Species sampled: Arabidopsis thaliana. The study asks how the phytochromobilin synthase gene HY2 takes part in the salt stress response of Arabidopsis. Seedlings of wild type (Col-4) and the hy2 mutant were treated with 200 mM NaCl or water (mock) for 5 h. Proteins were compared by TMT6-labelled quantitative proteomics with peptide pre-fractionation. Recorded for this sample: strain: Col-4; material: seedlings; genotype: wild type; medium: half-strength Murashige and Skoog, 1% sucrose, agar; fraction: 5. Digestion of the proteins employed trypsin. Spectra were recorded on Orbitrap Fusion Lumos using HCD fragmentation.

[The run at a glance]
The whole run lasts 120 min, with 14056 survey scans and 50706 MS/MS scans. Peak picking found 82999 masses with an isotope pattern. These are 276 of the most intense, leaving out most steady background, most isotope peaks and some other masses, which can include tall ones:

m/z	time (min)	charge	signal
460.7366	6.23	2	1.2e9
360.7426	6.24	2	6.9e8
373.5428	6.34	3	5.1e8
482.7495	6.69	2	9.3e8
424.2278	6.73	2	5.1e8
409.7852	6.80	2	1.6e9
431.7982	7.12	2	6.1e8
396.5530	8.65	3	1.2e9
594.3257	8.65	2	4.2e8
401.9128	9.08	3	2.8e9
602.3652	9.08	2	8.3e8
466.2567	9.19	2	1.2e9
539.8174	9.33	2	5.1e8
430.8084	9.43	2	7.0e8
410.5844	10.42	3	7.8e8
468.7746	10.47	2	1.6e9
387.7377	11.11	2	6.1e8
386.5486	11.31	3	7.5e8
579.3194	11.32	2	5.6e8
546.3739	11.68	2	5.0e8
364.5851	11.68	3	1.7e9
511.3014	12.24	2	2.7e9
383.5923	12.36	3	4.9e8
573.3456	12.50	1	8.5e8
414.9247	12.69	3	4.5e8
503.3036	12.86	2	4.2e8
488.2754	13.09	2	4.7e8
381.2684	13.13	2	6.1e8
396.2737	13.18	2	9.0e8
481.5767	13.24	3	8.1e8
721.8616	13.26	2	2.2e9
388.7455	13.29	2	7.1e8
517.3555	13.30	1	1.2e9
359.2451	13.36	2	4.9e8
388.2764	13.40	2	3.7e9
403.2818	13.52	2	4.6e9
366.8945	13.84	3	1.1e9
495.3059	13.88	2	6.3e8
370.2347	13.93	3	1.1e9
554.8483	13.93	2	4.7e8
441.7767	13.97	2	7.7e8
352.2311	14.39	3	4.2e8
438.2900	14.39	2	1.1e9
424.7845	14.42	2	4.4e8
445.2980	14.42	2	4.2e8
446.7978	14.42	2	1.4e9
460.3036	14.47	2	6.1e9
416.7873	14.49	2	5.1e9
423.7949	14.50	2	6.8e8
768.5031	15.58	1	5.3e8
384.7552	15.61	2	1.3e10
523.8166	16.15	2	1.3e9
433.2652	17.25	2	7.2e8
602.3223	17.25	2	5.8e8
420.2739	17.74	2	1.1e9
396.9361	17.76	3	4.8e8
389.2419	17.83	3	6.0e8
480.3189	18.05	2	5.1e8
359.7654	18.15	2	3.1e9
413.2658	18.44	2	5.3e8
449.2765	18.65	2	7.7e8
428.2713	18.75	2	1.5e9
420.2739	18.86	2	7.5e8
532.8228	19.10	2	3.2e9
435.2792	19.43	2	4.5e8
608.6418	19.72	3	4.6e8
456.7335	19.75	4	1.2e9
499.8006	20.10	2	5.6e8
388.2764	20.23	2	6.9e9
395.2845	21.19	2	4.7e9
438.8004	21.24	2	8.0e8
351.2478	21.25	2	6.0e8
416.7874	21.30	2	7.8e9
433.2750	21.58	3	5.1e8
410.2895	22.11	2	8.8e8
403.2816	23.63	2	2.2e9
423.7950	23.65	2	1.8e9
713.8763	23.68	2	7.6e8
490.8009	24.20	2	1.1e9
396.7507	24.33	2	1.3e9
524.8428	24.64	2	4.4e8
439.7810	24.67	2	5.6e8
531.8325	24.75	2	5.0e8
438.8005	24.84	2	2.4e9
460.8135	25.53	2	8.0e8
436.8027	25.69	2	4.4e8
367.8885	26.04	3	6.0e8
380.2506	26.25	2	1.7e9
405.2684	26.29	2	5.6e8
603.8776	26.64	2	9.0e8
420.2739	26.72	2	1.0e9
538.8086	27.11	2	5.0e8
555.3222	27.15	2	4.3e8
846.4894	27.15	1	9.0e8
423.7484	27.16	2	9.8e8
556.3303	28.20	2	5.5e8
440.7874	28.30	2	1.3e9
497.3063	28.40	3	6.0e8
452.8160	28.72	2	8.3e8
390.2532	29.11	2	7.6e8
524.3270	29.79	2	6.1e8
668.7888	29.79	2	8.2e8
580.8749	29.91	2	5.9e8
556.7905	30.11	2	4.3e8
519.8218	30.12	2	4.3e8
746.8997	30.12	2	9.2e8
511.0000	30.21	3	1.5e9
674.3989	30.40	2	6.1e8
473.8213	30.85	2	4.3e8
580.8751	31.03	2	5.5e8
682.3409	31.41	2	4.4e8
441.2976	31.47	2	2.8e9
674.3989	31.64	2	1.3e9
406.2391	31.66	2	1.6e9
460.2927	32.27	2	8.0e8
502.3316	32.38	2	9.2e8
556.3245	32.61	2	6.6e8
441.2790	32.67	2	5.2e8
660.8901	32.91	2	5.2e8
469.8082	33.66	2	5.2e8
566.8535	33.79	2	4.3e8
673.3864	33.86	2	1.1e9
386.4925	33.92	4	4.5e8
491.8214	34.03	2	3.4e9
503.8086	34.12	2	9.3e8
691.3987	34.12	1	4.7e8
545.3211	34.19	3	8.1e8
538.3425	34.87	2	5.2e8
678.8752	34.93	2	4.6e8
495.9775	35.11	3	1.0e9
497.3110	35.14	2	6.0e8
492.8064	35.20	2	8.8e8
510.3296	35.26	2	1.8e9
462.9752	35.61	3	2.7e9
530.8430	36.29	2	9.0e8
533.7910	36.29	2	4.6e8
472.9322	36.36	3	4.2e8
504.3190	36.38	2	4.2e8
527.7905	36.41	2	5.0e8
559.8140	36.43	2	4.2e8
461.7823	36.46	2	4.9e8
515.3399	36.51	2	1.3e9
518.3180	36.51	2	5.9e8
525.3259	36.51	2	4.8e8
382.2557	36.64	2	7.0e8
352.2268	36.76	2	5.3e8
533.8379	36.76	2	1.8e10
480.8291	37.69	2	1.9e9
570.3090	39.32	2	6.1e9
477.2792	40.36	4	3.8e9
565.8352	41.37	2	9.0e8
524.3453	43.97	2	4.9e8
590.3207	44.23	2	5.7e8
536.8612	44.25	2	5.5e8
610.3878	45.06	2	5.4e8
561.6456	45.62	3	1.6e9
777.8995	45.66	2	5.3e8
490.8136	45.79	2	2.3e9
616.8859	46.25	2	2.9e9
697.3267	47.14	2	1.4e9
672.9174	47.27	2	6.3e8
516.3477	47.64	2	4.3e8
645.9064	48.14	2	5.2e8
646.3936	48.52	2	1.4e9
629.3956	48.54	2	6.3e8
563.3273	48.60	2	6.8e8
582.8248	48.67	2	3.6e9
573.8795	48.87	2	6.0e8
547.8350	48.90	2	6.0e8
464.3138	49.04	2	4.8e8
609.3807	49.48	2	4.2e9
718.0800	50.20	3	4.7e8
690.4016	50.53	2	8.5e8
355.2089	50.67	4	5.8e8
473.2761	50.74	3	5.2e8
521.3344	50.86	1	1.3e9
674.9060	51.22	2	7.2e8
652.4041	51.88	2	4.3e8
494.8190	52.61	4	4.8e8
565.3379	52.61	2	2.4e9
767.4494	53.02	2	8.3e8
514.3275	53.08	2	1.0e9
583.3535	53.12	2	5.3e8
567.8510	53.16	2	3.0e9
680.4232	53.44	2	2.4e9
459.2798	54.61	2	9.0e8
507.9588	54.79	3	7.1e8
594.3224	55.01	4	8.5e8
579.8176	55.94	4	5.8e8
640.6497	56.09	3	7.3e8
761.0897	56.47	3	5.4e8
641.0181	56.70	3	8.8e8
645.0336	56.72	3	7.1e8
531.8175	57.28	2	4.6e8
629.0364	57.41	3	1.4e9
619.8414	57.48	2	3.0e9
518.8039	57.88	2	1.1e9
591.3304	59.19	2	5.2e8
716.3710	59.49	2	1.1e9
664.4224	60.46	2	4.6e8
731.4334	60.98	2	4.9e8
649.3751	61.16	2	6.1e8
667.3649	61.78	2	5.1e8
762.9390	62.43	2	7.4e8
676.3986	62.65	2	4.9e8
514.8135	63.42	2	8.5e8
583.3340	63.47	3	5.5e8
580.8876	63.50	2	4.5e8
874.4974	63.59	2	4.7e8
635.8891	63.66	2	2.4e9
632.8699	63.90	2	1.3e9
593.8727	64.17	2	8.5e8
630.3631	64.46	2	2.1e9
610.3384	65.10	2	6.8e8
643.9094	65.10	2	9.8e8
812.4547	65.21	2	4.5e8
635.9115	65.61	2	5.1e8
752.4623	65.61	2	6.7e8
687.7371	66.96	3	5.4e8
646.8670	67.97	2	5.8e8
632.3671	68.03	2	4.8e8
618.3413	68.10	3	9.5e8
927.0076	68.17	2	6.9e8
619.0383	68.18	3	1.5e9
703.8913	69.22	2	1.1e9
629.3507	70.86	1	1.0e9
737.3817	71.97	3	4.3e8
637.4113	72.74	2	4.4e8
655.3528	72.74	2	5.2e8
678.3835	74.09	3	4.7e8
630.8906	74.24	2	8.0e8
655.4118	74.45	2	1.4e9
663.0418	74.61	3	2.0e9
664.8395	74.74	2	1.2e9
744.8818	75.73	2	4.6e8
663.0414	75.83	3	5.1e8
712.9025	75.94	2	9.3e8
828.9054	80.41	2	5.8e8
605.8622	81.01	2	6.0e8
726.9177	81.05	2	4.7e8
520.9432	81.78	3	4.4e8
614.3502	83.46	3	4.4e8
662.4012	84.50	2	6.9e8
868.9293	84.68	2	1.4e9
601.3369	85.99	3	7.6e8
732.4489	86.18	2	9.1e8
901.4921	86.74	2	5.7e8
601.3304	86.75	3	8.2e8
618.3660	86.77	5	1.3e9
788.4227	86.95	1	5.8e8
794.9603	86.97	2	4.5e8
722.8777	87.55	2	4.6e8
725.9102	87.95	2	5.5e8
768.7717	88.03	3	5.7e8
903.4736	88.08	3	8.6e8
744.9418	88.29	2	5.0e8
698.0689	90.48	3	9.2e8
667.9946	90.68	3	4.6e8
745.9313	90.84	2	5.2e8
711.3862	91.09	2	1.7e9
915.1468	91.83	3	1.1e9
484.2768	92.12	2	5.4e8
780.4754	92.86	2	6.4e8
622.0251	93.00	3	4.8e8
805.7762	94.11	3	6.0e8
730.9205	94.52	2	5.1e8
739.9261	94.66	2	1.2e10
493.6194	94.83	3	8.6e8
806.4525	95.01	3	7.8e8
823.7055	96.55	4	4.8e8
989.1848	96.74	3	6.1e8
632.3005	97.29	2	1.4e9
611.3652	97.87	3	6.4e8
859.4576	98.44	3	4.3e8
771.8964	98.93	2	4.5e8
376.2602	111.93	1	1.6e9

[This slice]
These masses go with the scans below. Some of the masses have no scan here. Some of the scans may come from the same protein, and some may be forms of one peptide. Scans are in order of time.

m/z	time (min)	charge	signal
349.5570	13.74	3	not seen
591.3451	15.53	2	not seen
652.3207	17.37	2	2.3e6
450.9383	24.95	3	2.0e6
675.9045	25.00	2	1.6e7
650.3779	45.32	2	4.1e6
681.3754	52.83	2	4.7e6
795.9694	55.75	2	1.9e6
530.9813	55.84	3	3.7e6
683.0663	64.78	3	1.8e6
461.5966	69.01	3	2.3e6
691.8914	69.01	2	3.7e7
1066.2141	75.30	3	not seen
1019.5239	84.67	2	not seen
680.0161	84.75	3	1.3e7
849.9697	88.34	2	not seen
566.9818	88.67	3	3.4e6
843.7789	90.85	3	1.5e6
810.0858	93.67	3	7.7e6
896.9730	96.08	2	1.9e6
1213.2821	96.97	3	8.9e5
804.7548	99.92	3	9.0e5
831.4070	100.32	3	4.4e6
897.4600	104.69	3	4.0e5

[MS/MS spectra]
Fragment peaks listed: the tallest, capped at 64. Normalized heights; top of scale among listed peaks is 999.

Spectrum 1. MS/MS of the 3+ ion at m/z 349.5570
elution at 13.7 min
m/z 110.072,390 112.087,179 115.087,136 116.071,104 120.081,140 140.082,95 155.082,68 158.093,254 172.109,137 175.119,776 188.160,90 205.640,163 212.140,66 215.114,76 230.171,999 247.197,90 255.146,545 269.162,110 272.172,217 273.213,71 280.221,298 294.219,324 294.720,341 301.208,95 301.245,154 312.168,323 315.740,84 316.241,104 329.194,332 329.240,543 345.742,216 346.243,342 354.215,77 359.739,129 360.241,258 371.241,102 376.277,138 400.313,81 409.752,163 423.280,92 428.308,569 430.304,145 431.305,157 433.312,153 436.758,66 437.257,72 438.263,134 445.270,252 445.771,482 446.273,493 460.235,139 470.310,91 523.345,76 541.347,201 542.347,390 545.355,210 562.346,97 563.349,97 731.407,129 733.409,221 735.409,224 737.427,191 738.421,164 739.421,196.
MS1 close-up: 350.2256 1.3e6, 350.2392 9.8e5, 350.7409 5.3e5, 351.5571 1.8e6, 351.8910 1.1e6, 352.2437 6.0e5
Best match: unidentified

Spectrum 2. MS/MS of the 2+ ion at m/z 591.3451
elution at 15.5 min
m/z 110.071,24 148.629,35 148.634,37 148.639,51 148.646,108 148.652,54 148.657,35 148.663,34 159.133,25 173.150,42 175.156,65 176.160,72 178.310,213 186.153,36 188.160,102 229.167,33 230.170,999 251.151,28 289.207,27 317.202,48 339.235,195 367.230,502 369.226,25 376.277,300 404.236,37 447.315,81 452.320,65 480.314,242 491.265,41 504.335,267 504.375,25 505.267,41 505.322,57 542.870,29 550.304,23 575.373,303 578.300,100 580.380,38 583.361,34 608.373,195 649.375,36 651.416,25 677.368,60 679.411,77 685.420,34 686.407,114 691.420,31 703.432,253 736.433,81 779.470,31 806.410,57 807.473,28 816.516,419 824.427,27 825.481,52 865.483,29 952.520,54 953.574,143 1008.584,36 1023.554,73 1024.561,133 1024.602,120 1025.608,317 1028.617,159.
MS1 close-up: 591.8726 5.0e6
Best match: [TMT6plex]-SSSSVEK[TMT6plex] 0.90
From: Actin-7 (ACT7, P53492)
Peak identities:
tag ion 230.17
y1+ 376.28
b4+ 578.30
b5+ 677.37
b6+ 806.41
y2+ 505.32
b1+ 317.20
b3+ 491.27
b2+ 404.24
a5+ 649.38
y4+ 691.42
y6+ 865.48
a1+ 289.21
a4+ 550.30
Apparently also in the isolation window: [TMT6plex]-HLQAGAK[TMT6plex]/2 at m/z 591.87, with y2+ 447.32, b2+ 480.31, y3+ 504.34, y4+ 575.37, b3+ 608.37, b4+ 679.41, y5+ 703.43, b5+ 736.43, b6+ 807.47, y6+ 816.52

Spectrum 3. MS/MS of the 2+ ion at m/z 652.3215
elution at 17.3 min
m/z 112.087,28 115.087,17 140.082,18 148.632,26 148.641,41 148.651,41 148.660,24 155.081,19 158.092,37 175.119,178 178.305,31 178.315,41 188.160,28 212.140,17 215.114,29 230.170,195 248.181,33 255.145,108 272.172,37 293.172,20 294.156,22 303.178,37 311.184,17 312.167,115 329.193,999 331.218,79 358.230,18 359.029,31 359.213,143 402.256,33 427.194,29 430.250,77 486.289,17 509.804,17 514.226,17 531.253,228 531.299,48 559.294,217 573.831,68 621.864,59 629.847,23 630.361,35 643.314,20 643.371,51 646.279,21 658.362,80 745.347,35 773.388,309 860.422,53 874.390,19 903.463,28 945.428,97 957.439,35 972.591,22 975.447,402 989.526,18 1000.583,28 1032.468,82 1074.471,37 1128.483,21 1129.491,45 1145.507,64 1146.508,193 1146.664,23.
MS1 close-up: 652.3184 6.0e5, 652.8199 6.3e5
Best match: [TMT6plex]-EAEVDSDGPR 0.99
From: Translation initiation factor IF3-1, mitochondrial (IF3-1, Q6NLP2)
Peak identities:
y3+ 329.19
b7+ 975.45
b5+ 773.39
y5+ 531.25
b3+ 559.29
tag ion 230.17
y1+ 175.12
b1+ 359.21
y3-NH3+ 312.17
y2-NH3+ 255.15
y9+ 945.43
b8+ 1032.47
b4+ 658.36
a1+ 331.22
b2+ 430.25
b6+ 860.42
a3+ 531.30
y2+ 272.17
y1-NH3+ 158.09
b7-H2O+ 957.44
y7+ 745.35
a2+ 402.26
y4-NH3+ 427.19
immonium R-NH3 112.09
y6+ 646.28
p-H2O++ 643.31
internal GP 155.08
y8+ 874.39
y3-H2O+ 311.18
y5-NH3+ 514.23

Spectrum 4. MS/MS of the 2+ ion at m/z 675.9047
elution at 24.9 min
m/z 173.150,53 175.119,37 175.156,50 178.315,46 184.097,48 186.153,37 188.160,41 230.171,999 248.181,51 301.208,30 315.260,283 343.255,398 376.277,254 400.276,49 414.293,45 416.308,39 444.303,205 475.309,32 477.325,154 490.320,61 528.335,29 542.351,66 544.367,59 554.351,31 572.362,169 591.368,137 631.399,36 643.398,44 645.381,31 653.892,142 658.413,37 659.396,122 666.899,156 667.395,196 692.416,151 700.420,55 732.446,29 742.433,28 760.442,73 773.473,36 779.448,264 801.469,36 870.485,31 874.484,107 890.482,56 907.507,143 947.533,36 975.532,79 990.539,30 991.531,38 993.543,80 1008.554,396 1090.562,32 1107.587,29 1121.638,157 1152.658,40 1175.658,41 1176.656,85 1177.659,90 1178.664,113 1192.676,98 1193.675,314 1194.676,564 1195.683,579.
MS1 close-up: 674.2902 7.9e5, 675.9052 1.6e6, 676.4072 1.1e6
Best match: [TMT6plex]-LTQSTNTK[TMT6plex] 0.99
From: Beta-fructofuranosidase, insoluble isoenzyme CWINV1 (CWINV1, Q43866)
Peak identities:
tag ion 230.17
b1+ 343.26
y7+ 1008.55
a1+ 315.26
y5+ 779.45
y1+ 376.28
b2+ 444.30
p-NH3++ 667.40
b3+ 572.36
p-H2O++ 666.90
y2+ 477.33
y4+ 692.42
y6+ 907.51
y3+ 591.37
b4+ 659.40
b6+ 874.48
b7+ 975.53
b5+ 760.44
a3+ 544.37
y6-NH3+ 890.48
a2+ 416.31
y7-NH3+ 991.53
a7+ 947.53
a4+ 631.40
b3-H2O+ 554.35
y7-H2O+ 990.54
a5+ 732.45
b5-H2O+ 742.43

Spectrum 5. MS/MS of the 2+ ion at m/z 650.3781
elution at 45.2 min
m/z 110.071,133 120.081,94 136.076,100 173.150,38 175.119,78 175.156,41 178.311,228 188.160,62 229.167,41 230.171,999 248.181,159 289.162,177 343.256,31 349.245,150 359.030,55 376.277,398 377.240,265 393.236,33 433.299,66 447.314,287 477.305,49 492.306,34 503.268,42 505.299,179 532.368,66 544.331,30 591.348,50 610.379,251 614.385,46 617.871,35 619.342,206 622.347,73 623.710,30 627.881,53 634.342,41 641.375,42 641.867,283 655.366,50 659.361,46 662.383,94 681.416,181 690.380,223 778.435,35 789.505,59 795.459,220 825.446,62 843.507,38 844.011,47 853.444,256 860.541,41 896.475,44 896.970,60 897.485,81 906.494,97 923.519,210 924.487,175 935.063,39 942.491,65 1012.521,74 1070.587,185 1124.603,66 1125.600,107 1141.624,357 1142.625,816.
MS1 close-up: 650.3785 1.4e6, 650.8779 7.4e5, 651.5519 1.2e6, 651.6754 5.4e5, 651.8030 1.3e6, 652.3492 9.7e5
Best match: [TMT6plex]-FQNAYAK[TMT6plex] 0.99
From: Translation initiation factor IF3-1, mitochondrial (IF3-1, Q6NLP2)
Peak identities:
tag ion 230.17
y1+ 376.28
y2+ 447.31
p-NH3++ 641.87
b1+ 377.24
b5+ 853.44
y3+ 610.38
b4+ 690.38
y5+ 795.46
y6+ 923.52
b3+ 619.34
y4+ 681.42
b2+ 505.30
b6+ 924.49
a1+ 349.25
immonium Y 136.08
y6-NH3+ 906.49
immonium F 120.08
a4+ 662.38
a5+ 825.45
a3+ 591.35
a2+ 477.31
p-H2O++ 641.38
y5-NH3+ 778.44

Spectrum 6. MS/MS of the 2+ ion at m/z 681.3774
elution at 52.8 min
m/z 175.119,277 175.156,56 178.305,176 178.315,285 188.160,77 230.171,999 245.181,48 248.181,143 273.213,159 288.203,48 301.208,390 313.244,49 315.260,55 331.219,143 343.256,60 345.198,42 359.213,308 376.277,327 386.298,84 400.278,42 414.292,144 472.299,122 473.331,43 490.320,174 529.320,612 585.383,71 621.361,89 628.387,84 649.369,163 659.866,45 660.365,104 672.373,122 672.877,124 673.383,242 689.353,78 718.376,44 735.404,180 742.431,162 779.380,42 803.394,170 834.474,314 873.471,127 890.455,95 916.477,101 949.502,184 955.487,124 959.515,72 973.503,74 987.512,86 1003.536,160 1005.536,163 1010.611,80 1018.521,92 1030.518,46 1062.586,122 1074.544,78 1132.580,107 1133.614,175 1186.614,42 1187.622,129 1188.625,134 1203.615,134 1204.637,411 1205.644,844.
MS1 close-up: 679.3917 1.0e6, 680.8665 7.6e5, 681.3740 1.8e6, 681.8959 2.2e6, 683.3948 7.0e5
Best match: [TMT6plex]-ELGC[Carbamidomethyl]NLGTIR 0.99
From: Potassium transporter 7 (POT7, Q9FY75)
Peak identities:
tag ion 230.17
b3+ 529.32
b1+ 359.21
y1+ 175.12
b5+ 803.39
y9+ 1003.54
a1+ 331.22
b9+ 13C 1188.63
b9+ 1187.62
b7-H2O+ 955.49
p-H2O++ 13C 672.88
p-H2O++ 672.37
b2+ 472.30
b6+ 916.48
y8+ 890.46
b4+ 689.35
b8+ 1074.54
b7+ 973.50
y2+ 288.20
Apparently also in the isolation window: [TMT6plex]-AIDVNMNK[TMT6plex]/2 at m/z 681.90, with y1+ 376.28, b2+ 414.29, y2+ 490.32, y3+ 621.36, b4+ 628.39, y4+ 735.40, b5+ 742.43, y5+ 834.47, b6+ 873.47, y6+ 949.50, b7+ 987.51, y7+ 1062.59

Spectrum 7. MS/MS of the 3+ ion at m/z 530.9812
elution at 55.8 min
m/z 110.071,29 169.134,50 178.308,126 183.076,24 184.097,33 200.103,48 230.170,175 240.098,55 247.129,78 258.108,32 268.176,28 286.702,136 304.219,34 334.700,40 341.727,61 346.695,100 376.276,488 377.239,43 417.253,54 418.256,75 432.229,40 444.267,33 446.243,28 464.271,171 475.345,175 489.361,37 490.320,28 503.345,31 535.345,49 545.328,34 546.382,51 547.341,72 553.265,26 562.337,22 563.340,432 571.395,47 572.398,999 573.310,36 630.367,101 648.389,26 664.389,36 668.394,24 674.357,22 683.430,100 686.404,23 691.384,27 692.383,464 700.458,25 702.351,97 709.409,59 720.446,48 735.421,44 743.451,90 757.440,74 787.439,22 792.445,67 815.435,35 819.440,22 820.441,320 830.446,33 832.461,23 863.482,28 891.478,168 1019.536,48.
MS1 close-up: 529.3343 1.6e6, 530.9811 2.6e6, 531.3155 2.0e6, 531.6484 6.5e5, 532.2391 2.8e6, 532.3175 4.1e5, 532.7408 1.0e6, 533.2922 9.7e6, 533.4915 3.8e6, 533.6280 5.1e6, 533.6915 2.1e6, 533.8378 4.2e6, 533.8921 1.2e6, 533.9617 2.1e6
Best match: [TMT6plex]-FSVEQAQPVK[TMT6plex] 0.99
From: Translation initiation factor IF3-1, mitochondrial (IF3-1, Q6NLP2)
Peak identities:
y3+ 572.40
y1+ 376.28
b4+ 692.38
b3+ 563.34
b5+ 820.44
tag ion 230.17
y2+ 475.35
b2+ 464.27
b6+ 891.48
y3++ 286.70
y4-NH3+ 683.43
a5+ 792.45
internal EQ-H2O 240.10
a3+ 535.35
b7+ 1019.54
internal QA 200.10
b1+ 377.24
a4+ 664.39
b3-H2O+ 545.33
internal EQ 258.11
a6+ 863.48
y4+ 700.46

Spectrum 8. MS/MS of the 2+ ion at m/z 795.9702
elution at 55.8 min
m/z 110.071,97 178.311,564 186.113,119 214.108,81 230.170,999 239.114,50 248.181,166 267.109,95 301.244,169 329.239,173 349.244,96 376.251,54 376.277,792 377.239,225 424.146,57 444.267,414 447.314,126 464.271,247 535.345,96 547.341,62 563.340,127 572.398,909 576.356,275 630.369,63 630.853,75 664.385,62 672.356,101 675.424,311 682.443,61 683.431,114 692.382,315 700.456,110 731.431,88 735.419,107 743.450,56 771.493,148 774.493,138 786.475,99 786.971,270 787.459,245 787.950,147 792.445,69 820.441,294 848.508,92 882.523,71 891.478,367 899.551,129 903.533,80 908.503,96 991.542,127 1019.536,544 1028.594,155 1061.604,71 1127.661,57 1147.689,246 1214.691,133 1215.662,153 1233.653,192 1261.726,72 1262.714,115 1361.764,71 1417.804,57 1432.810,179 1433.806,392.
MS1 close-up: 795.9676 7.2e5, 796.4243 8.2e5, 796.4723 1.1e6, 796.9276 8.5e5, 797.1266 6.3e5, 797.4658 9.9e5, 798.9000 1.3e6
The same neutral mass as scan 7, in a different charge state and at about the same time. The peaks in common include that scan's b3+, b4+, b5+, b6+, b7+, y1+, y3+ and y4+.
Best match: [TMT6plex]-FSVEQAQPVK[TMT6plex] 0.99
From: Translation initiation factor IF3-1, mitochondrial (IF3-1, Q6NLP2)
Peak identities:
tag ion 230.17
y3+ 572.40
y1+ 376.28
b7+ 1019.54
b6+ 891.48
b4+ 692.38
b5+ 820.44
b2+ 464.27
p-NH3++ 787.46
b1+ 377.24
y7+ 1028.59
b9+ 1215.66
y5+ 771.49
y9+ 1214.69
y6+ 899.55
b3+ 563.34
a7+ 991.54
y4-NH3+ 683.43
y4+ 700.46
a3+ 535.35
a1+ 349.24
y6-NH3+ 882.52
a5+ 792.45
a4+ 664.39
y4-H2O+ 682.44
y8+ 1127.66

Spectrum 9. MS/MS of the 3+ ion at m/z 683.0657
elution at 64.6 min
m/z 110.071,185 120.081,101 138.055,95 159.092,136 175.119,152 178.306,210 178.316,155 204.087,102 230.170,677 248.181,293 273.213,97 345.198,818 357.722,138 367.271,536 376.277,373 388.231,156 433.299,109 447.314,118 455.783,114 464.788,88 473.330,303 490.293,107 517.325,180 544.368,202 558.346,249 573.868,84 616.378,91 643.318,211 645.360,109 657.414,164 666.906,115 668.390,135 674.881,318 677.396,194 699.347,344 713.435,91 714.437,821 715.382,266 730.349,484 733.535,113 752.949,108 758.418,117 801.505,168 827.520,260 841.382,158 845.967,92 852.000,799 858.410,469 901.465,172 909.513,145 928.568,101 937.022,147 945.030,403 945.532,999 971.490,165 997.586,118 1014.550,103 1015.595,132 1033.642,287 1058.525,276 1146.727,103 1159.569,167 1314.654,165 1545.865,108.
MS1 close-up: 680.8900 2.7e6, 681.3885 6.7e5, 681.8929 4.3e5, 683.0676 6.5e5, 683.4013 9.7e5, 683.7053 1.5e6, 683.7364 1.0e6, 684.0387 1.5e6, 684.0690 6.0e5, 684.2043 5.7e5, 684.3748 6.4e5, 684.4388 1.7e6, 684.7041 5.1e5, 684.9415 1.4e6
Best match: [TMT6plex]-DPTTAWLGQDK[TMT6plex]K[TMT6plex] 0.99
From: Beta-fructofuranosidase, insoluble isoenzyme CWINV1 (CWINV1, Q43866)
Peak identities:
b1+ 345.20
y11++ 852.00
tag ion 230.17
y2++ 367.27
y1+ 376.28
y5+ 1033.64
b5+ 715.38
p-NH3+++ 677.40
y5++ 517.33
b6+ 901.47
b10+ 1314.65
immonium W 159.09
y7++ 666.91
y2+ 733.54
y9++ 752.95
b7+ 1014.55
y6+ 1146.73
y6++ 573.87

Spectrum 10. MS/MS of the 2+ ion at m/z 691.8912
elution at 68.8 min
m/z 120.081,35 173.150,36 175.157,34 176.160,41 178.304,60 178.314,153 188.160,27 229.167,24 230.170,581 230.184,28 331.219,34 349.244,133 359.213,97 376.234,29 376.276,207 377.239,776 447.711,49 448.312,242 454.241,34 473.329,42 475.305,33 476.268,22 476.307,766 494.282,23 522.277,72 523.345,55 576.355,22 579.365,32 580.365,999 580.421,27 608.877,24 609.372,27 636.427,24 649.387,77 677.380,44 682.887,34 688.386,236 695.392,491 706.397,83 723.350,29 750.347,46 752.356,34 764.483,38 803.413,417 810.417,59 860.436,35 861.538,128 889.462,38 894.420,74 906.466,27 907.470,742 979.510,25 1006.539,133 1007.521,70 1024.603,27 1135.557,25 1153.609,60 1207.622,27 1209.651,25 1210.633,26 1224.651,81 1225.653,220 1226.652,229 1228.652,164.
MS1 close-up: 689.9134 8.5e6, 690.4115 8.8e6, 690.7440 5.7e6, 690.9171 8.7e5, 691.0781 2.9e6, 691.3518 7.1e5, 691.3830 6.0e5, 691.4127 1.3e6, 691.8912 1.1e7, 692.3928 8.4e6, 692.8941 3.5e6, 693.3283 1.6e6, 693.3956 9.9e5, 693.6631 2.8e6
Best match: [TMT6plex]-FVPDN[Deamidated]GFK[TMT6plex] 0.99
From: Beta-fructofuranosidase, insoluble isoenzyme CWINV1 (CWINV1, Q43866)
Peak identities:
y3+ 580.37
b1+ 377.24
b2+ 476.31
y6+ 907.47
tag ion 230.17
y4+ 695.39
b5+ 803.41
a2+ 448.31
b4+ 688.39
y1+ 376.28
a1+ 349.24
y7+ 1006.54
y5+ 810.42
y2+ 523.35
y4-H2O+ 677.38
y6-H2O+ 889.46
b6+ 860.44
immonium F 120.08
y6++ 454.24
p-H2O++ 682.89

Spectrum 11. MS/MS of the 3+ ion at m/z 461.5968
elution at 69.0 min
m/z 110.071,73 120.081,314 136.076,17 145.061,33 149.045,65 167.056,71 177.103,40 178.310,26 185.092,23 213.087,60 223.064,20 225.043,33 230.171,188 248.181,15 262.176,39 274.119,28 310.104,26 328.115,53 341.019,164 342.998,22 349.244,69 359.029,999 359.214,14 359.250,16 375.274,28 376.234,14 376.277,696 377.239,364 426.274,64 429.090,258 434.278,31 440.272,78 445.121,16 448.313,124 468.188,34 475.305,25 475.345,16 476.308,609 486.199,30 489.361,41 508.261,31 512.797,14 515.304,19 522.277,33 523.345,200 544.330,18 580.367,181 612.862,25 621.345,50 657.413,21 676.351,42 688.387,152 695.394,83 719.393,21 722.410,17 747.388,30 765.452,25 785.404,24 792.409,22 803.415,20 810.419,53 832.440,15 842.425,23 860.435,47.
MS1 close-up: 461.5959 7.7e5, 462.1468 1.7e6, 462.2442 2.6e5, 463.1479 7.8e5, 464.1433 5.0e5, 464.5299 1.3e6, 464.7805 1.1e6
Same neutral mass as scan 10, at another charge and at about the same time. Shared peaks include scan 10's b4+, b5+, b6+, y1+, y2+, y3+, y4+ and y5+.
Best match: [TMT6plex]-FVPDN[Deamidated]GFK[TMT6plex] 0.99
From: Beta-fructofuranosidase, insoluble isoenzyme CWINV1 (CWINV1, Q43866)
Peak identities:
y1+ 376.28
b2+ 476.31
b1+ 377.24
immonium F 120.08
y2+ 523.35
tag ion 230.17
y3+ 580.37
b4+ 688.39
a2+ 448.31
y4+ 695.39
a1+ 349.24
internal PD 213.09
y5+ 810.42
internal PDN[Deamidated] 328.12
b6+ 860.44
y2++ 262.18
b5-H2O+ 785.40
internal PD-CO 185.09
b6-H2O+ 842.43
y5-H2O+ 792.41
b5+ 803.42
y1-NH3+ 359.25
a6+ 832.44

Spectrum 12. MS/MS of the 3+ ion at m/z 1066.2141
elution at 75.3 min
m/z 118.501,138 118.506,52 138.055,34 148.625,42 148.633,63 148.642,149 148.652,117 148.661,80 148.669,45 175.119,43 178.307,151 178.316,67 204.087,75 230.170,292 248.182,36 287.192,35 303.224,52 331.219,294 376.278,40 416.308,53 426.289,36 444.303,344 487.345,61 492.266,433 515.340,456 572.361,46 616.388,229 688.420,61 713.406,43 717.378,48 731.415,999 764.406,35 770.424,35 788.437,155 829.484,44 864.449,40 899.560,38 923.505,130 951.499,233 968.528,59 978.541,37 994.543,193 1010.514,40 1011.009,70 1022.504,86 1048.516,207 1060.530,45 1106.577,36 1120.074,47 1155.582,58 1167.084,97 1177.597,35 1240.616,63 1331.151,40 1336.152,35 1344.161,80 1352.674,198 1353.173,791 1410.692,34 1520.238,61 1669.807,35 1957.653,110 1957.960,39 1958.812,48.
Best match: [TMT6plex]-FDPQFPSQ[Deamidated]PPRPQFPNQAPNQQSTGR 0.65
From: Translation initiation factor IF3-1, mitochondrial (IF3-1, Q6NLP2), if the peptide is right
Peak identities:
y24++ 1353.17
b2+ 492.27
tag ion 230.17
b7+ 1048.52
y21++ 1167.08
y24-H2O++ 1344.16
y18++ 13C 1011.01
y22++ 1240.62
b18++ 1155.58
b4+ 717.38
b17++ 1120.07
p-NH3+++ 1060.53
y1+ 175.12
b5+ 864.45
y18++ 1010.51
b11++ 764.41
y15+ 1669.81
y25++ 1410.69

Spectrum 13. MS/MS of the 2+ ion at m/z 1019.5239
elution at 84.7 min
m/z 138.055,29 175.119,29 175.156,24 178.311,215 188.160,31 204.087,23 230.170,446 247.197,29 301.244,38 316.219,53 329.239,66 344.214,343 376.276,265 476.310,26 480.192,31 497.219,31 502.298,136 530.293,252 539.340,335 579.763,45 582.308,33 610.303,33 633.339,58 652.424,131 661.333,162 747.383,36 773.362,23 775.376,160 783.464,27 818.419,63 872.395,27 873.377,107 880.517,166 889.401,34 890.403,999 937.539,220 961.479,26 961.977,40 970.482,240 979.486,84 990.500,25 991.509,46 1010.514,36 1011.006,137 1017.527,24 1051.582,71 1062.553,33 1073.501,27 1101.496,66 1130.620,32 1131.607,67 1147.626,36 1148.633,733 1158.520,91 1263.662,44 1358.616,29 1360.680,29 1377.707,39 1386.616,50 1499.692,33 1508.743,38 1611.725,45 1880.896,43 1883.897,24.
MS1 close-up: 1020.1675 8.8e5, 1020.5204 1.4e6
Best match: [TMT6plex]-NWMNDPNGPMIYK[TMT6plex] 0.99
From: Beta-fructofuranosidase, insoluble isoenzyme CWINV1 (CWINV1, Q43866) (or a close relative)
Peak identities:
b5+ 890.40
y8+ 1148.63
tag ion 230.17
b1+ 344.21
y2+ 539.34
y1+ 376.28
b2+ 530.29
y6+ 937.54
y5+ 880.52
b3+ 661.33
b4+ 775.38
p-NH3++ 1011.01
a2+ 502.30
y3+ 652.42
b5-NH3+ 873.38
b8+ 1158.52
y7+ 1051.58
y8-NH3+ 1131.61
b7+ 1101.50
a3+ 633.34
a1+ 316.22
b10+ 1386.62
y9+ 1263.66
y10+ 1377.71
y11+ 1508.74
a4+ 747.38
p-H2O++ 1010.51
b11+ 1499.69
internal PNGPMI 610.30
internal PNGPM 497.22
y10-NH3+ 1360.68
a10+ 1358.62
b5-H2O+ 872.40
y4+ 783.46
a7+ 1073.50

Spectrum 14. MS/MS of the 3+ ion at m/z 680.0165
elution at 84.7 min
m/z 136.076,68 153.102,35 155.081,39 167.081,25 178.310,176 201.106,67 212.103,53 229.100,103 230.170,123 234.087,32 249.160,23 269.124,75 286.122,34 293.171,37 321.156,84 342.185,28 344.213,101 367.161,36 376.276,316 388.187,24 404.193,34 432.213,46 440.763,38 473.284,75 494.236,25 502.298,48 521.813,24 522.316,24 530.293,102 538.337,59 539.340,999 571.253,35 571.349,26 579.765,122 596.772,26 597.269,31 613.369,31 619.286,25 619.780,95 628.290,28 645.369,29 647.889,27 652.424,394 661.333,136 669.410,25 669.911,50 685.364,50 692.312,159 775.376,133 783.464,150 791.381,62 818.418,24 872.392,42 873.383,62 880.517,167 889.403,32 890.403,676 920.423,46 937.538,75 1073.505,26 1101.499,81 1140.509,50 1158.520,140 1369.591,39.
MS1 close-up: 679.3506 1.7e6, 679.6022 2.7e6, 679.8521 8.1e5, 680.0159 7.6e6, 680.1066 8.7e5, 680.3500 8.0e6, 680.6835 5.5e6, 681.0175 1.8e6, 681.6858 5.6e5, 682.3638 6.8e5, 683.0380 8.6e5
The same neutral mass as scan 13, in a different charge state and at about the same time. Recurring here: that scan's b7+, b8+, y1+, y2+, y3+, y4+, y5+ and y6+.
Best match: [TMT6plex]-NWMNDPNGPMIYK[TMT6plex] 0.99
From: Beta-fructofuranosidase, insoluble isoenzyme CWINV1 (CWINV1, Q43866) (or a close relative)
Peak identities:
y2+ 539.34
b5+ 890.40
y3+ 652.42
y1+ 376.28
y5+ 880.52
y4+ 783.46
b8+ 1158.52
b3+ 661.33
b4+ 775.38
tag ion 230.17
internal PM 229.10
b2+ 530.29
b1+ 344.21
b7+ 1101.50
y6+ 937.54
internal PNG 269.12
immonium Y 136.08
internal PM-CO 201.11
b5-NH3+ 873.38
internal PN 212.10
b8-H2O+ 1140.51
a2+ 502.30
b5-H2O+ 872.39
b10-NH3+ 1369.59
internal GP 155.08
y5++ 440.76
internal GPM 286.12
internal PMI 342.19
a7+ 1073.51
y2-NH3+ 522.32

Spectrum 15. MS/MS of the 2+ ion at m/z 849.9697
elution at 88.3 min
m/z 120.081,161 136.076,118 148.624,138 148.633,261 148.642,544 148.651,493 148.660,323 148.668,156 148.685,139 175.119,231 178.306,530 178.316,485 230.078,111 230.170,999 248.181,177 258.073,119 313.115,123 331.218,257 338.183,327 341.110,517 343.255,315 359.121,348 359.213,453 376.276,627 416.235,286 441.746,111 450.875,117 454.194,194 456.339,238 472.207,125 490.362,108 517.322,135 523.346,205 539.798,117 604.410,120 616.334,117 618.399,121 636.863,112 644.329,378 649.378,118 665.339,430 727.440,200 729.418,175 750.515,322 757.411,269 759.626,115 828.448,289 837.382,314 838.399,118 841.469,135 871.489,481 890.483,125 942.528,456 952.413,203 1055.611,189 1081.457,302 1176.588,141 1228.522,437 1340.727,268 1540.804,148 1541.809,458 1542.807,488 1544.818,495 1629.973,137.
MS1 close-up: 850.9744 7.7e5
Best match: [TMT6plex]-EGPMLAGSGFFK[TMT6plex] 0.99
From: IAA-amino acid hydrolase ILR1-like 4 (ILL4, O04373)
Peak identities:
tag ion 230.17
y1+ 376.28
y6+ 871.49
y7+ 942.53
b1+ 359.21
b4+ 644.33
b6+ 828.45
b2+ 416.24
b5+ 757.41
y11+ 1340.73
a1+ 331.22
y2+ 523.35
y4+ 727.44
y8+ 1055.61
a5+ 729.42
immonium F 120.08
b10+ 1176.59
a4+ 616.33

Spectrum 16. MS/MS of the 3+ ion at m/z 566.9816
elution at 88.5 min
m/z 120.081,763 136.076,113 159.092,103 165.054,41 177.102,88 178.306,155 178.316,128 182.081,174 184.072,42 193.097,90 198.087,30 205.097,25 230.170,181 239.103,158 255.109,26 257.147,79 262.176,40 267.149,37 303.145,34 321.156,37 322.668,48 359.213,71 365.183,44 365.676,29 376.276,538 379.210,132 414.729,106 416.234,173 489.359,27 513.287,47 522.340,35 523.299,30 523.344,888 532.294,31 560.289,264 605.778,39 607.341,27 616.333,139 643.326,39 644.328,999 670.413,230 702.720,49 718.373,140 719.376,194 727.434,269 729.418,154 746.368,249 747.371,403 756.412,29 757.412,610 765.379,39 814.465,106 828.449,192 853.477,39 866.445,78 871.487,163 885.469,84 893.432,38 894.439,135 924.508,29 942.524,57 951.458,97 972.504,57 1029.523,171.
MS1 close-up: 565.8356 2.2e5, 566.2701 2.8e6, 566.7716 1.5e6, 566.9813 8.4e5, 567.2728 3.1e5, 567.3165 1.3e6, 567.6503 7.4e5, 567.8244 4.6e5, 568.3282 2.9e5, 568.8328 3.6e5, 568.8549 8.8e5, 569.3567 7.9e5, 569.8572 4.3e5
The same neutral mass as scan 15, in a different charge state and at about the same time. Shared peaks include scan 15's b4+, b5+, b6+, y1+, y2+, y4+, y6+ and y7+.
Best match: [TMT6plex]-EGPMLAGSGFFK[TMT6plex] 0.99
From: IAA-amino acid hydrolase ILR1-like 4 (ILL4, O04373)
Peak identities:
b4+ 644.33
y2+ 523.34
immonium F 120.08
b5+ 757.41
y1+ 376.28
y4+ 727.43
y3+ 670.41
b6+ 828.45
tag ion 230.17
b2+ 416.23
b9+ 1029.52
y6+ 871.49
a5+ 729.42
a4+ 616.33
y5+ 814.47
internal GF-CO 177.10
b7+ 885.47
b1+ 359.21
b8+ 972.50
y7+ 942.52
b3+ 513.29
y2++ 262.18
y6-H2O+ 853.48
y7-H2O+ 924.51
internal GF 205.10

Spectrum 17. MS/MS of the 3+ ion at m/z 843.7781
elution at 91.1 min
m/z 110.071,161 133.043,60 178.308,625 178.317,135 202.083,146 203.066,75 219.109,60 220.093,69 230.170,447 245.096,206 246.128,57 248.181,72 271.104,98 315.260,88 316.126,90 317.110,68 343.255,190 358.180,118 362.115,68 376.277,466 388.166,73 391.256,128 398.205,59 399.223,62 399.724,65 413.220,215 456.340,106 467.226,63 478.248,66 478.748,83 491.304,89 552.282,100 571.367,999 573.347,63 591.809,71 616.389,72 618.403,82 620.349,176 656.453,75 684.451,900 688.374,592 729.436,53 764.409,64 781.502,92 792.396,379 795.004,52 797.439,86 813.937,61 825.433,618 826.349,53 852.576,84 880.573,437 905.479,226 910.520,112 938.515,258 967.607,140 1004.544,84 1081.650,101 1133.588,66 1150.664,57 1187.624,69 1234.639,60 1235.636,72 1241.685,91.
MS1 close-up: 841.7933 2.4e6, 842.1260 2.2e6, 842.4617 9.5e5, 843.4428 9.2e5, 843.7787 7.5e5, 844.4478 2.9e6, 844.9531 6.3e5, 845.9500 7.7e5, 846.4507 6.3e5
Best match: [TMT6plex]-LTEDHIPM[Oxidation]LTEVLGDEDK[TMT6plex] 0.99
From: Nucleolar protein 56 (AT9943_LOCUS4049, A0A7G2E185)
Peak identities:
b5+ 825.43
b4+ 688.37
y1+ 376.28
tag ion 230.17
y5+ 792.40
b6+ 938.52
y6+ 905.48
b5++ 413.22
b1+ 343.26
y3+ 620.35
immonium H 110.07
internal IPM[Oxidation] 358.18
a6+ 910.52
y2+ 491.30
a1+ 315.26
a5+ 797.44
y7+ 1004.54
y9+ 13C 1235.64
b8++ 591.81
y8+ 1133.59
b3+ 573.35
internal EVLG 399.22
y9+ 1234.64

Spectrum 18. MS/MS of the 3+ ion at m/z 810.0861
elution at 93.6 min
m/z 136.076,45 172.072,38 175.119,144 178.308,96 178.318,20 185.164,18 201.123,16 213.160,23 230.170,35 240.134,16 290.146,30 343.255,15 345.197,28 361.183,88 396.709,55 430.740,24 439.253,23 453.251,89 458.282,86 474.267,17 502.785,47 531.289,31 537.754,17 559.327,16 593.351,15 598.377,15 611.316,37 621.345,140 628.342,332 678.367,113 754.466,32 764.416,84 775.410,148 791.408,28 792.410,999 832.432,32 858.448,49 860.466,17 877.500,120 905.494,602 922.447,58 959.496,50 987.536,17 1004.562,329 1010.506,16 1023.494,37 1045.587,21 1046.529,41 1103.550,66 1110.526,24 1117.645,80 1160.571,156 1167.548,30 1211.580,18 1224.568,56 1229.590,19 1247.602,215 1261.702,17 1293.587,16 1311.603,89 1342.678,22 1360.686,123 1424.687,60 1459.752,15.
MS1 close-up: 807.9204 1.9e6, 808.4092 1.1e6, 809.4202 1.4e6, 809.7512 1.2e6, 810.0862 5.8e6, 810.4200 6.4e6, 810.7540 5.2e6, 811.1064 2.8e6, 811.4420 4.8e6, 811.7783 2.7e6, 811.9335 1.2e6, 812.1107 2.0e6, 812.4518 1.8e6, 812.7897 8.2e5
Best match: [TMT6plex]-DLYGNIVLSGGSTM[Oxidation]FPGIADR 0.99
From: Actin-7 (ACT7, P53492)
Peak identities:
b5+ 792.41
b6+ 905.49
y6+ 628.34
b7+ 1004.56
y13-CH4SO+ 1247.60
y12-CH4SO+ 1160.57
y7+ 775.41
y1+ 175.12
b3+ 621.35
y14-CH4SO+ 1360.69
a6+ 877.50
b4+ 678.37
y13+ 1311.60
y3+ 361.18
b2+ 458.28
a5+ 764.42
b8+ 1117.65
y11-CH4SO+ 1103.55
y14+ 1424.69
y8+ 922.45
y12+ 1224.57
y9-CH4SO+ 959.50
y8-CH4SO+ 858.45
immonium Y 136.08
y10-CH4SO+ 1046.53
internal GN 172.07
y9+ 1023.49
y6-NH3+ 611.32
tag ion 230.17
y5+ 531.29
y2+ 290.15
y11+ 1167.55
b1+ 345.20
y10+ 1110.53
internal IV 213.16
internal IV-CO 185.16
b7-NH3+ 987.54
b10+ 1261.70
y4+ 474.27
y13-H2O+ 1293.59
internal LS 201.12
y15-CH4SO+ 1459.75
a3+ 593.35

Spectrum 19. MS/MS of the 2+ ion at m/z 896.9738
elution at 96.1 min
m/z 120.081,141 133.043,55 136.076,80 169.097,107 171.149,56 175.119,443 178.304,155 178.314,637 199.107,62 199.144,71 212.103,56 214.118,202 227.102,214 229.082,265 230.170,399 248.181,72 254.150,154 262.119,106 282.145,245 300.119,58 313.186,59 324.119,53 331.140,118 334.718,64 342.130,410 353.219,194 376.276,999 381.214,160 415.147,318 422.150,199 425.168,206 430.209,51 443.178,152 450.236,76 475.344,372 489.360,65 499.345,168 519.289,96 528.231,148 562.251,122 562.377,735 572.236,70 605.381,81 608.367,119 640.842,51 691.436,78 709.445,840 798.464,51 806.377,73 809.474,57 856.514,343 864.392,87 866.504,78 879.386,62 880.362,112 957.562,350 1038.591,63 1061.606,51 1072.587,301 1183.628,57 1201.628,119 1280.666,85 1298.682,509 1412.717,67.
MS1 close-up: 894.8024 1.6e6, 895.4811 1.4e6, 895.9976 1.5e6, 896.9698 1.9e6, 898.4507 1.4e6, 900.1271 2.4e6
Best match: not identified

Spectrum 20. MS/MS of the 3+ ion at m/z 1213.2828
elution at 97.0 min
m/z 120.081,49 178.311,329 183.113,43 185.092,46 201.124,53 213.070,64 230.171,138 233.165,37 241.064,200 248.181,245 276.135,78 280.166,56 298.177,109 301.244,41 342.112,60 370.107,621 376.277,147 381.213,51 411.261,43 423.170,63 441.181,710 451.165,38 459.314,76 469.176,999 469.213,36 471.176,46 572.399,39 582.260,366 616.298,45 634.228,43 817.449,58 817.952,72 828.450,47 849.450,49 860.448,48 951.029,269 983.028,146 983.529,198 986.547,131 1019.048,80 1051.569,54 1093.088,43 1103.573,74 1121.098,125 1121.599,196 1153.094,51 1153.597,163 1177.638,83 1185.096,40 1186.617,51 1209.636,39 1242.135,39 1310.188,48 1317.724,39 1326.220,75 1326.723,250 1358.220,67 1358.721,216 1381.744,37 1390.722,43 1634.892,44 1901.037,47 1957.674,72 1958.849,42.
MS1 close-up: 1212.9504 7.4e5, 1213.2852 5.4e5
Best match: [TMT6plex]-C[Carbamidomethyl]PEVLFQPSLIGM[Oxidation]EAPGIHETTYNSIMK[TMT6plex] at M+1 0.20; alternatively [TMT6plex]-C[Carbamidomethyl]PEVLFQPSLIGMEAPGIHETTYN[Deamidated]SIM[Oxidation]K[TMT6plex] 0.15
From: Actin-7 (ACT7, P53492), if the peptide is right
Peak identities (first sequence):
b19-NH3++ 13C 1153.60
y1+ 376.28
tag ion 230.17
b7+ 1103.57
b19-NH3++ 1153.09
y8+ 1186.62
immonium F 120.08
y13++ 860.45
b5+ 828.45
b3+ 616.30

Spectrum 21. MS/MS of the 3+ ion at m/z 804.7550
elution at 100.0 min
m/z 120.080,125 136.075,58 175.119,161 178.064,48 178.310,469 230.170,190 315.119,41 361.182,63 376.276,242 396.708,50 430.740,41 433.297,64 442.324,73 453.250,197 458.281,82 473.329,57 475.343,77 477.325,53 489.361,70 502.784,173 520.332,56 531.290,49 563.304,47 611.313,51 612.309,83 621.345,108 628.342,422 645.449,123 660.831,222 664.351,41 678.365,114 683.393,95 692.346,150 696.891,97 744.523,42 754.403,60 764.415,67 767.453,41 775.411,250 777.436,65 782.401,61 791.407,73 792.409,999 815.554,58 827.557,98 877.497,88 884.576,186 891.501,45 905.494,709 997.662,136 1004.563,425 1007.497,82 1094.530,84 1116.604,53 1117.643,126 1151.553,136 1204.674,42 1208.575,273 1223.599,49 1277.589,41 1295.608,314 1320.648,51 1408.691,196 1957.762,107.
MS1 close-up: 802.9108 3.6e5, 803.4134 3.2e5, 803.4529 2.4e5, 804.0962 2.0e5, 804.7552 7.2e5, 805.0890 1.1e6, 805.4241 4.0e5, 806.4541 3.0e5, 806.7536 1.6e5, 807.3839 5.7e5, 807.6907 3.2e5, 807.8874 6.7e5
Relative to scan 18, this peptide measures about 15.99 Da lighter. Recurring here: that scan's b6+, b7+, b8+, y1+, y3+, y5+, y6+ and y7+. Shifted by that mass: scan 18's y9+ to 1007.50, y10+ to 1094.53, y11+ to 1151.55, y12+ to 1208.58, y13+ to 1295.61.
Best match: [TMT6plex]-DLYGNIVLSGGSTMFPGIADR 0.99
From: Actin-7 (ACT7, P53492)
Peak identities:
b5+ 792.41
b6+ 905.49
b7+ 1004.56
y6+ 628.34
y13+ 1295.61
y12+ 1208.58
y7+ 775.41
y14+ 1408.69
tag ion 230.17
y1+ 175.12
y11+ 1151.55
b8+ 1117.64
immonium F 120.08
b4+ 678.37
b3+ 621.35
a6+ 877.50
y10+ 1094.53
y9+ 1007.50
b2+ 458.28
a5+ 764.42
y3+ 361.18
immonium Y 136.08
y6-NH3+ 611.31
y5+ 531.29
b9+ 1204.67
y13-H2O+ 1277.59

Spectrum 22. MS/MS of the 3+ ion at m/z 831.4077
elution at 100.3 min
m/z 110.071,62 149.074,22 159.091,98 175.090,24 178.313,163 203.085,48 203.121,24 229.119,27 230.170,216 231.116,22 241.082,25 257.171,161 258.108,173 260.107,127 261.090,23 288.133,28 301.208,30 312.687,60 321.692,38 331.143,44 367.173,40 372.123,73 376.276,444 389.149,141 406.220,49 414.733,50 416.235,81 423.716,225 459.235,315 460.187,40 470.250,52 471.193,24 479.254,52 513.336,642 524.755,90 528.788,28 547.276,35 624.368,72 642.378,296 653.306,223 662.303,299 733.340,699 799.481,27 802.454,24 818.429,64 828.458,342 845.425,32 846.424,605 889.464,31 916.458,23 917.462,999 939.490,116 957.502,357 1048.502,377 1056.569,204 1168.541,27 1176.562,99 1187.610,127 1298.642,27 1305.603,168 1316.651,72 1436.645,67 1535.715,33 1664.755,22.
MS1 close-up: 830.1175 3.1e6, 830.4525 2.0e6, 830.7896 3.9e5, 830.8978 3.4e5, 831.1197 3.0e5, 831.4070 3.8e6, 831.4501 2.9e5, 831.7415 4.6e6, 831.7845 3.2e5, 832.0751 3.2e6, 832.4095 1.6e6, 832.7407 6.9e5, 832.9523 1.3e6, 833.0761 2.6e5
Best match: [TMT6plex]-ADMDALAMQEMVEWEHK[TMT6plex] 0.99
From: IAA-amino acid hydrolase ILR1-like 4 (ILL4, O04373)
Peak identities:
b7+ 917.46
b5+ 733.34
y2+ 513.34
b6+ 846.42
y1+ 376.28
b8+ 1048.50
y5+ 957.50
y4+ 828.46
b4+ 662.30
y3+ 642.38
tag ion 230.17
y6+ 1056.57
internal QE 258.11
b10+ 1305.60
y2++ 257.17
internal MQE 389.15
y7+ 1187.61
internal MQ 260.11
y5-H2O+ 939.49
b9+ 1176.56
immonium W 159.09
b2+ 416.24
y8+ 1316.65
y3-H2O+ 624.37
b11+ 1436.65
a6+ 818.43
immonium H 110.07
y3-H2O++ 312.69
y5++ 479.25
y5-H2O++ 470.25
y4++ 414.73
y4-NH3++ 406.22
internal AM 203.09
internal AMQ 331.14
internal AMQE 460.19
y3++ 321.69
b3+ 547.28
b12+ 1535.72
a7+ 889.46
b1+ 301.21
y6++ 528.79
internal VE 229.12
y8-H2O+ 1298.64
internal MV-CO 203.12
internal AM-CO 175.09
internal EM 261.09
internal MV 231.12
b13+ 1664.76

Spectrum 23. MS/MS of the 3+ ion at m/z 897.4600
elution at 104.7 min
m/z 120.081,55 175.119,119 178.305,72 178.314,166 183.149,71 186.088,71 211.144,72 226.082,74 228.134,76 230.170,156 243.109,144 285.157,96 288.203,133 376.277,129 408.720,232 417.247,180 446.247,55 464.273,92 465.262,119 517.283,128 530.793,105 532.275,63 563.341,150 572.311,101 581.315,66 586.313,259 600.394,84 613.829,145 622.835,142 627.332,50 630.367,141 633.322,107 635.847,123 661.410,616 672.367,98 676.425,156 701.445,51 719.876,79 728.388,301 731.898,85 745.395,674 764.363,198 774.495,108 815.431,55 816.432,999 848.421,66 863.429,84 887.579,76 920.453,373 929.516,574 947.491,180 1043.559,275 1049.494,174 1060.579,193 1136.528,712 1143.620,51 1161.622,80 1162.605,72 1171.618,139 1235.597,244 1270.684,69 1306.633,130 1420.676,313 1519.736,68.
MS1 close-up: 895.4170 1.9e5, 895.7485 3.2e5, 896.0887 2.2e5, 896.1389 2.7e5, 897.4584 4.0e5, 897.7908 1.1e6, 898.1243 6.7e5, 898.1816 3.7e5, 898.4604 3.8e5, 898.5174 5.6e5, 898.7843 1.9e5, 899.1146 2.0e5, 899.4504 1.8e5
Best match: [TMT6plex]-ESALDALNQVNAVSEGVMTDELR 0.99
From: Nucleolar protein 56 (AT9943_LOCUS4049, A0A7G2E185)
Peak identities:
b6+ 816.43
y10+ 1136.53
b5+ 745.40
b7+ 929.52
y8+ 920.45
y13+ 1420.68
b8+ 1043.56
y11+ 1235.60
y6+ 764.36
y3+ 417.25
y9+ 1049.49
tag ion 230.17
internal NQ 243.11
b4+ 630.37
b9+ 1171.62
y2+ 288.20
y12+ 1306.63
b3+ 517.28
y1+ 175.12
y5+ 633.32
internal VNA 285.16
y7+ 863.43
internal LN 228.13
internal NA 186.09
b10+ 1270.68
y14+ 1519.74
y4+ 532.28
b2+ 446.25
a9+ 1143.62

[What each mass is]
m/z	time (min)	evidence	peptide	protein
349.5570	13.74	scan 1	unknown	-
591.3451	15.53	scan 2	[TMT6plex]-SSSSVEK[TMT6plex]	ACT7
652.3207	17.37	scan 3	[TMT6plex]-EAEVDSDGPR	IF3-1
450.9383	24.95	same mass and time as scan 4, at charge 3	[TMT6plex]-LTQSTNTK[TMT6plex]	CWINV1
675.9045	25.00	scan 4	[TMT6plex]-LTQSTNTK[TMT6plex]	CWINV1
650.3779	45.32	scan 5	[TMT6plex]-FQNAYAK[TMT6plex]	IF3-1
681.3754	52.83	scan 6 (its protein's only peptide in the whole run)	[TMT6plex]-ELGC[Carbamidomethyl]NLGTIR	POT7 (rests on one peptide)
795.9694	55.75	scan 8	[TMT6plex]-FSVEQAQPVK[TMT6plex]	IF3-1
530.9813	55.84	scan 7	[TMT6plex]-FSVEQAQPVK[TMT6plex]	IF3-1
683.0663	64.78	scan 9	[TMT6plex]-DPTTAWLGQDK[TMT6plex]K[TMT6plex]	CWINV1
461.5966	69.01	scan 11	[TMT6plex]-FVPDN[Deamidated]GFK[TMT6plex]	CWINV1
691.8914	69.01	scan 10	[TMT6plex]-FVPDN[Deamidated]GFK[TMT6plex]	CWINV1
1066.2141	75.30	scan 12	[TMT6plex]-FDPQFPSQ[Deamidated]PPRPQFPNQAPNQQSTGR (uncertain)	IF3-1, if the peptide is right
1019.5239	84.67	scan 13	[TMT6plex]-NWMNDPNGPMIYK[TMT6plex]	CWINV1 (or a close relative)
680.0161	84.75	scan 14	[TMT6plex]-NWMNDPNGPMIYK[TMT6plex]	CWINV1 (or a close relative)
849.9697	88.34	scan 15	[TMT6plex]-EGPMLAGSGFFK[TMT6plex]	ILL4
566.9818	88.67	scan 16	[TMT6plex]-EGPMLAGSGFFK[TMT6plex]	ILL4
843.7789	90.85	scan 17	[TMT6plex]-LTEDHIPM[Oxidation]LTEVLGDEDK[TMT6plex]	Nucleolar protein 56 (A0A7G2E185)
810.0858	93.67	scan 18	[TMT6plex]-DLYGNIVLSGGSTM[Oxidation]FPGIADR	ACT7
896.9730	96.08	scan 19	unknown	-
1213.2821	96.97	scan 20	[TMT6plex]-C[Carbamidomethyl]PEVLFQPSLIGM[Oxidation]EAPGIHETTYNSIMK[TMT6plex] at M+1 (only a guess)	ACT7, if the peptide is right
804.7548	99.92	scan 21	[TMT6plex]-DLYGNIVLSGGSTMFPGIADR	ACT7
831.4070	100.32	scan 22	[TMT6plex]-ADMDALAMQEMVEWEHK[TMT6plex]	ILL4
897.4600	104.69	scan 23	[TMT6plex]-ESALDALNQVNAVSEGVMTDELR	Nucleolar protein 56 (A0A7G2E185)

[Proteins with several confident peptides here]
- Scans 2, 18 and 21: 2 peptides of Actin-7 (ACT7, P53492). These scans cover residues 234-240 and 294-314 of its 377 residues. Scan 20 may belong here too.
- Scans 3, 5, 7 and 8: 3 peptides of Translation initiation factor IF3-1, mitochondrial (IF3-1, Q6NLP2). These scans cover residues 76-85 and 303-319 of its 520 residues. Scan 12 may belong here too.
- Scans 4, 9, 10, 11, 13 and 14: 4 peptides of Beta-fructofuranosidase, insoluble isoenzyme CWINV1 (CWINV1, Q43866). These scans cover residues 36-43, 62-74, 192-203 and 301-308 of its 584 residues. 1 of the peptides could also come from a close relative.
- Scans 15, 16 and 22: 2 peptides of IAA-amino acid hydrolase ILR1-like 4 (ILL4, O04373). These scans cover residues 108-124 and 208-219 of its 440 residues.
- Scans 17 and 23: 2 peptides of Nucleolar protein 56 (AT9943_LOCUS4049, A0A7G2E185). These scans cover residues 1142-1164 and 1314-1331 of its 1663 residues.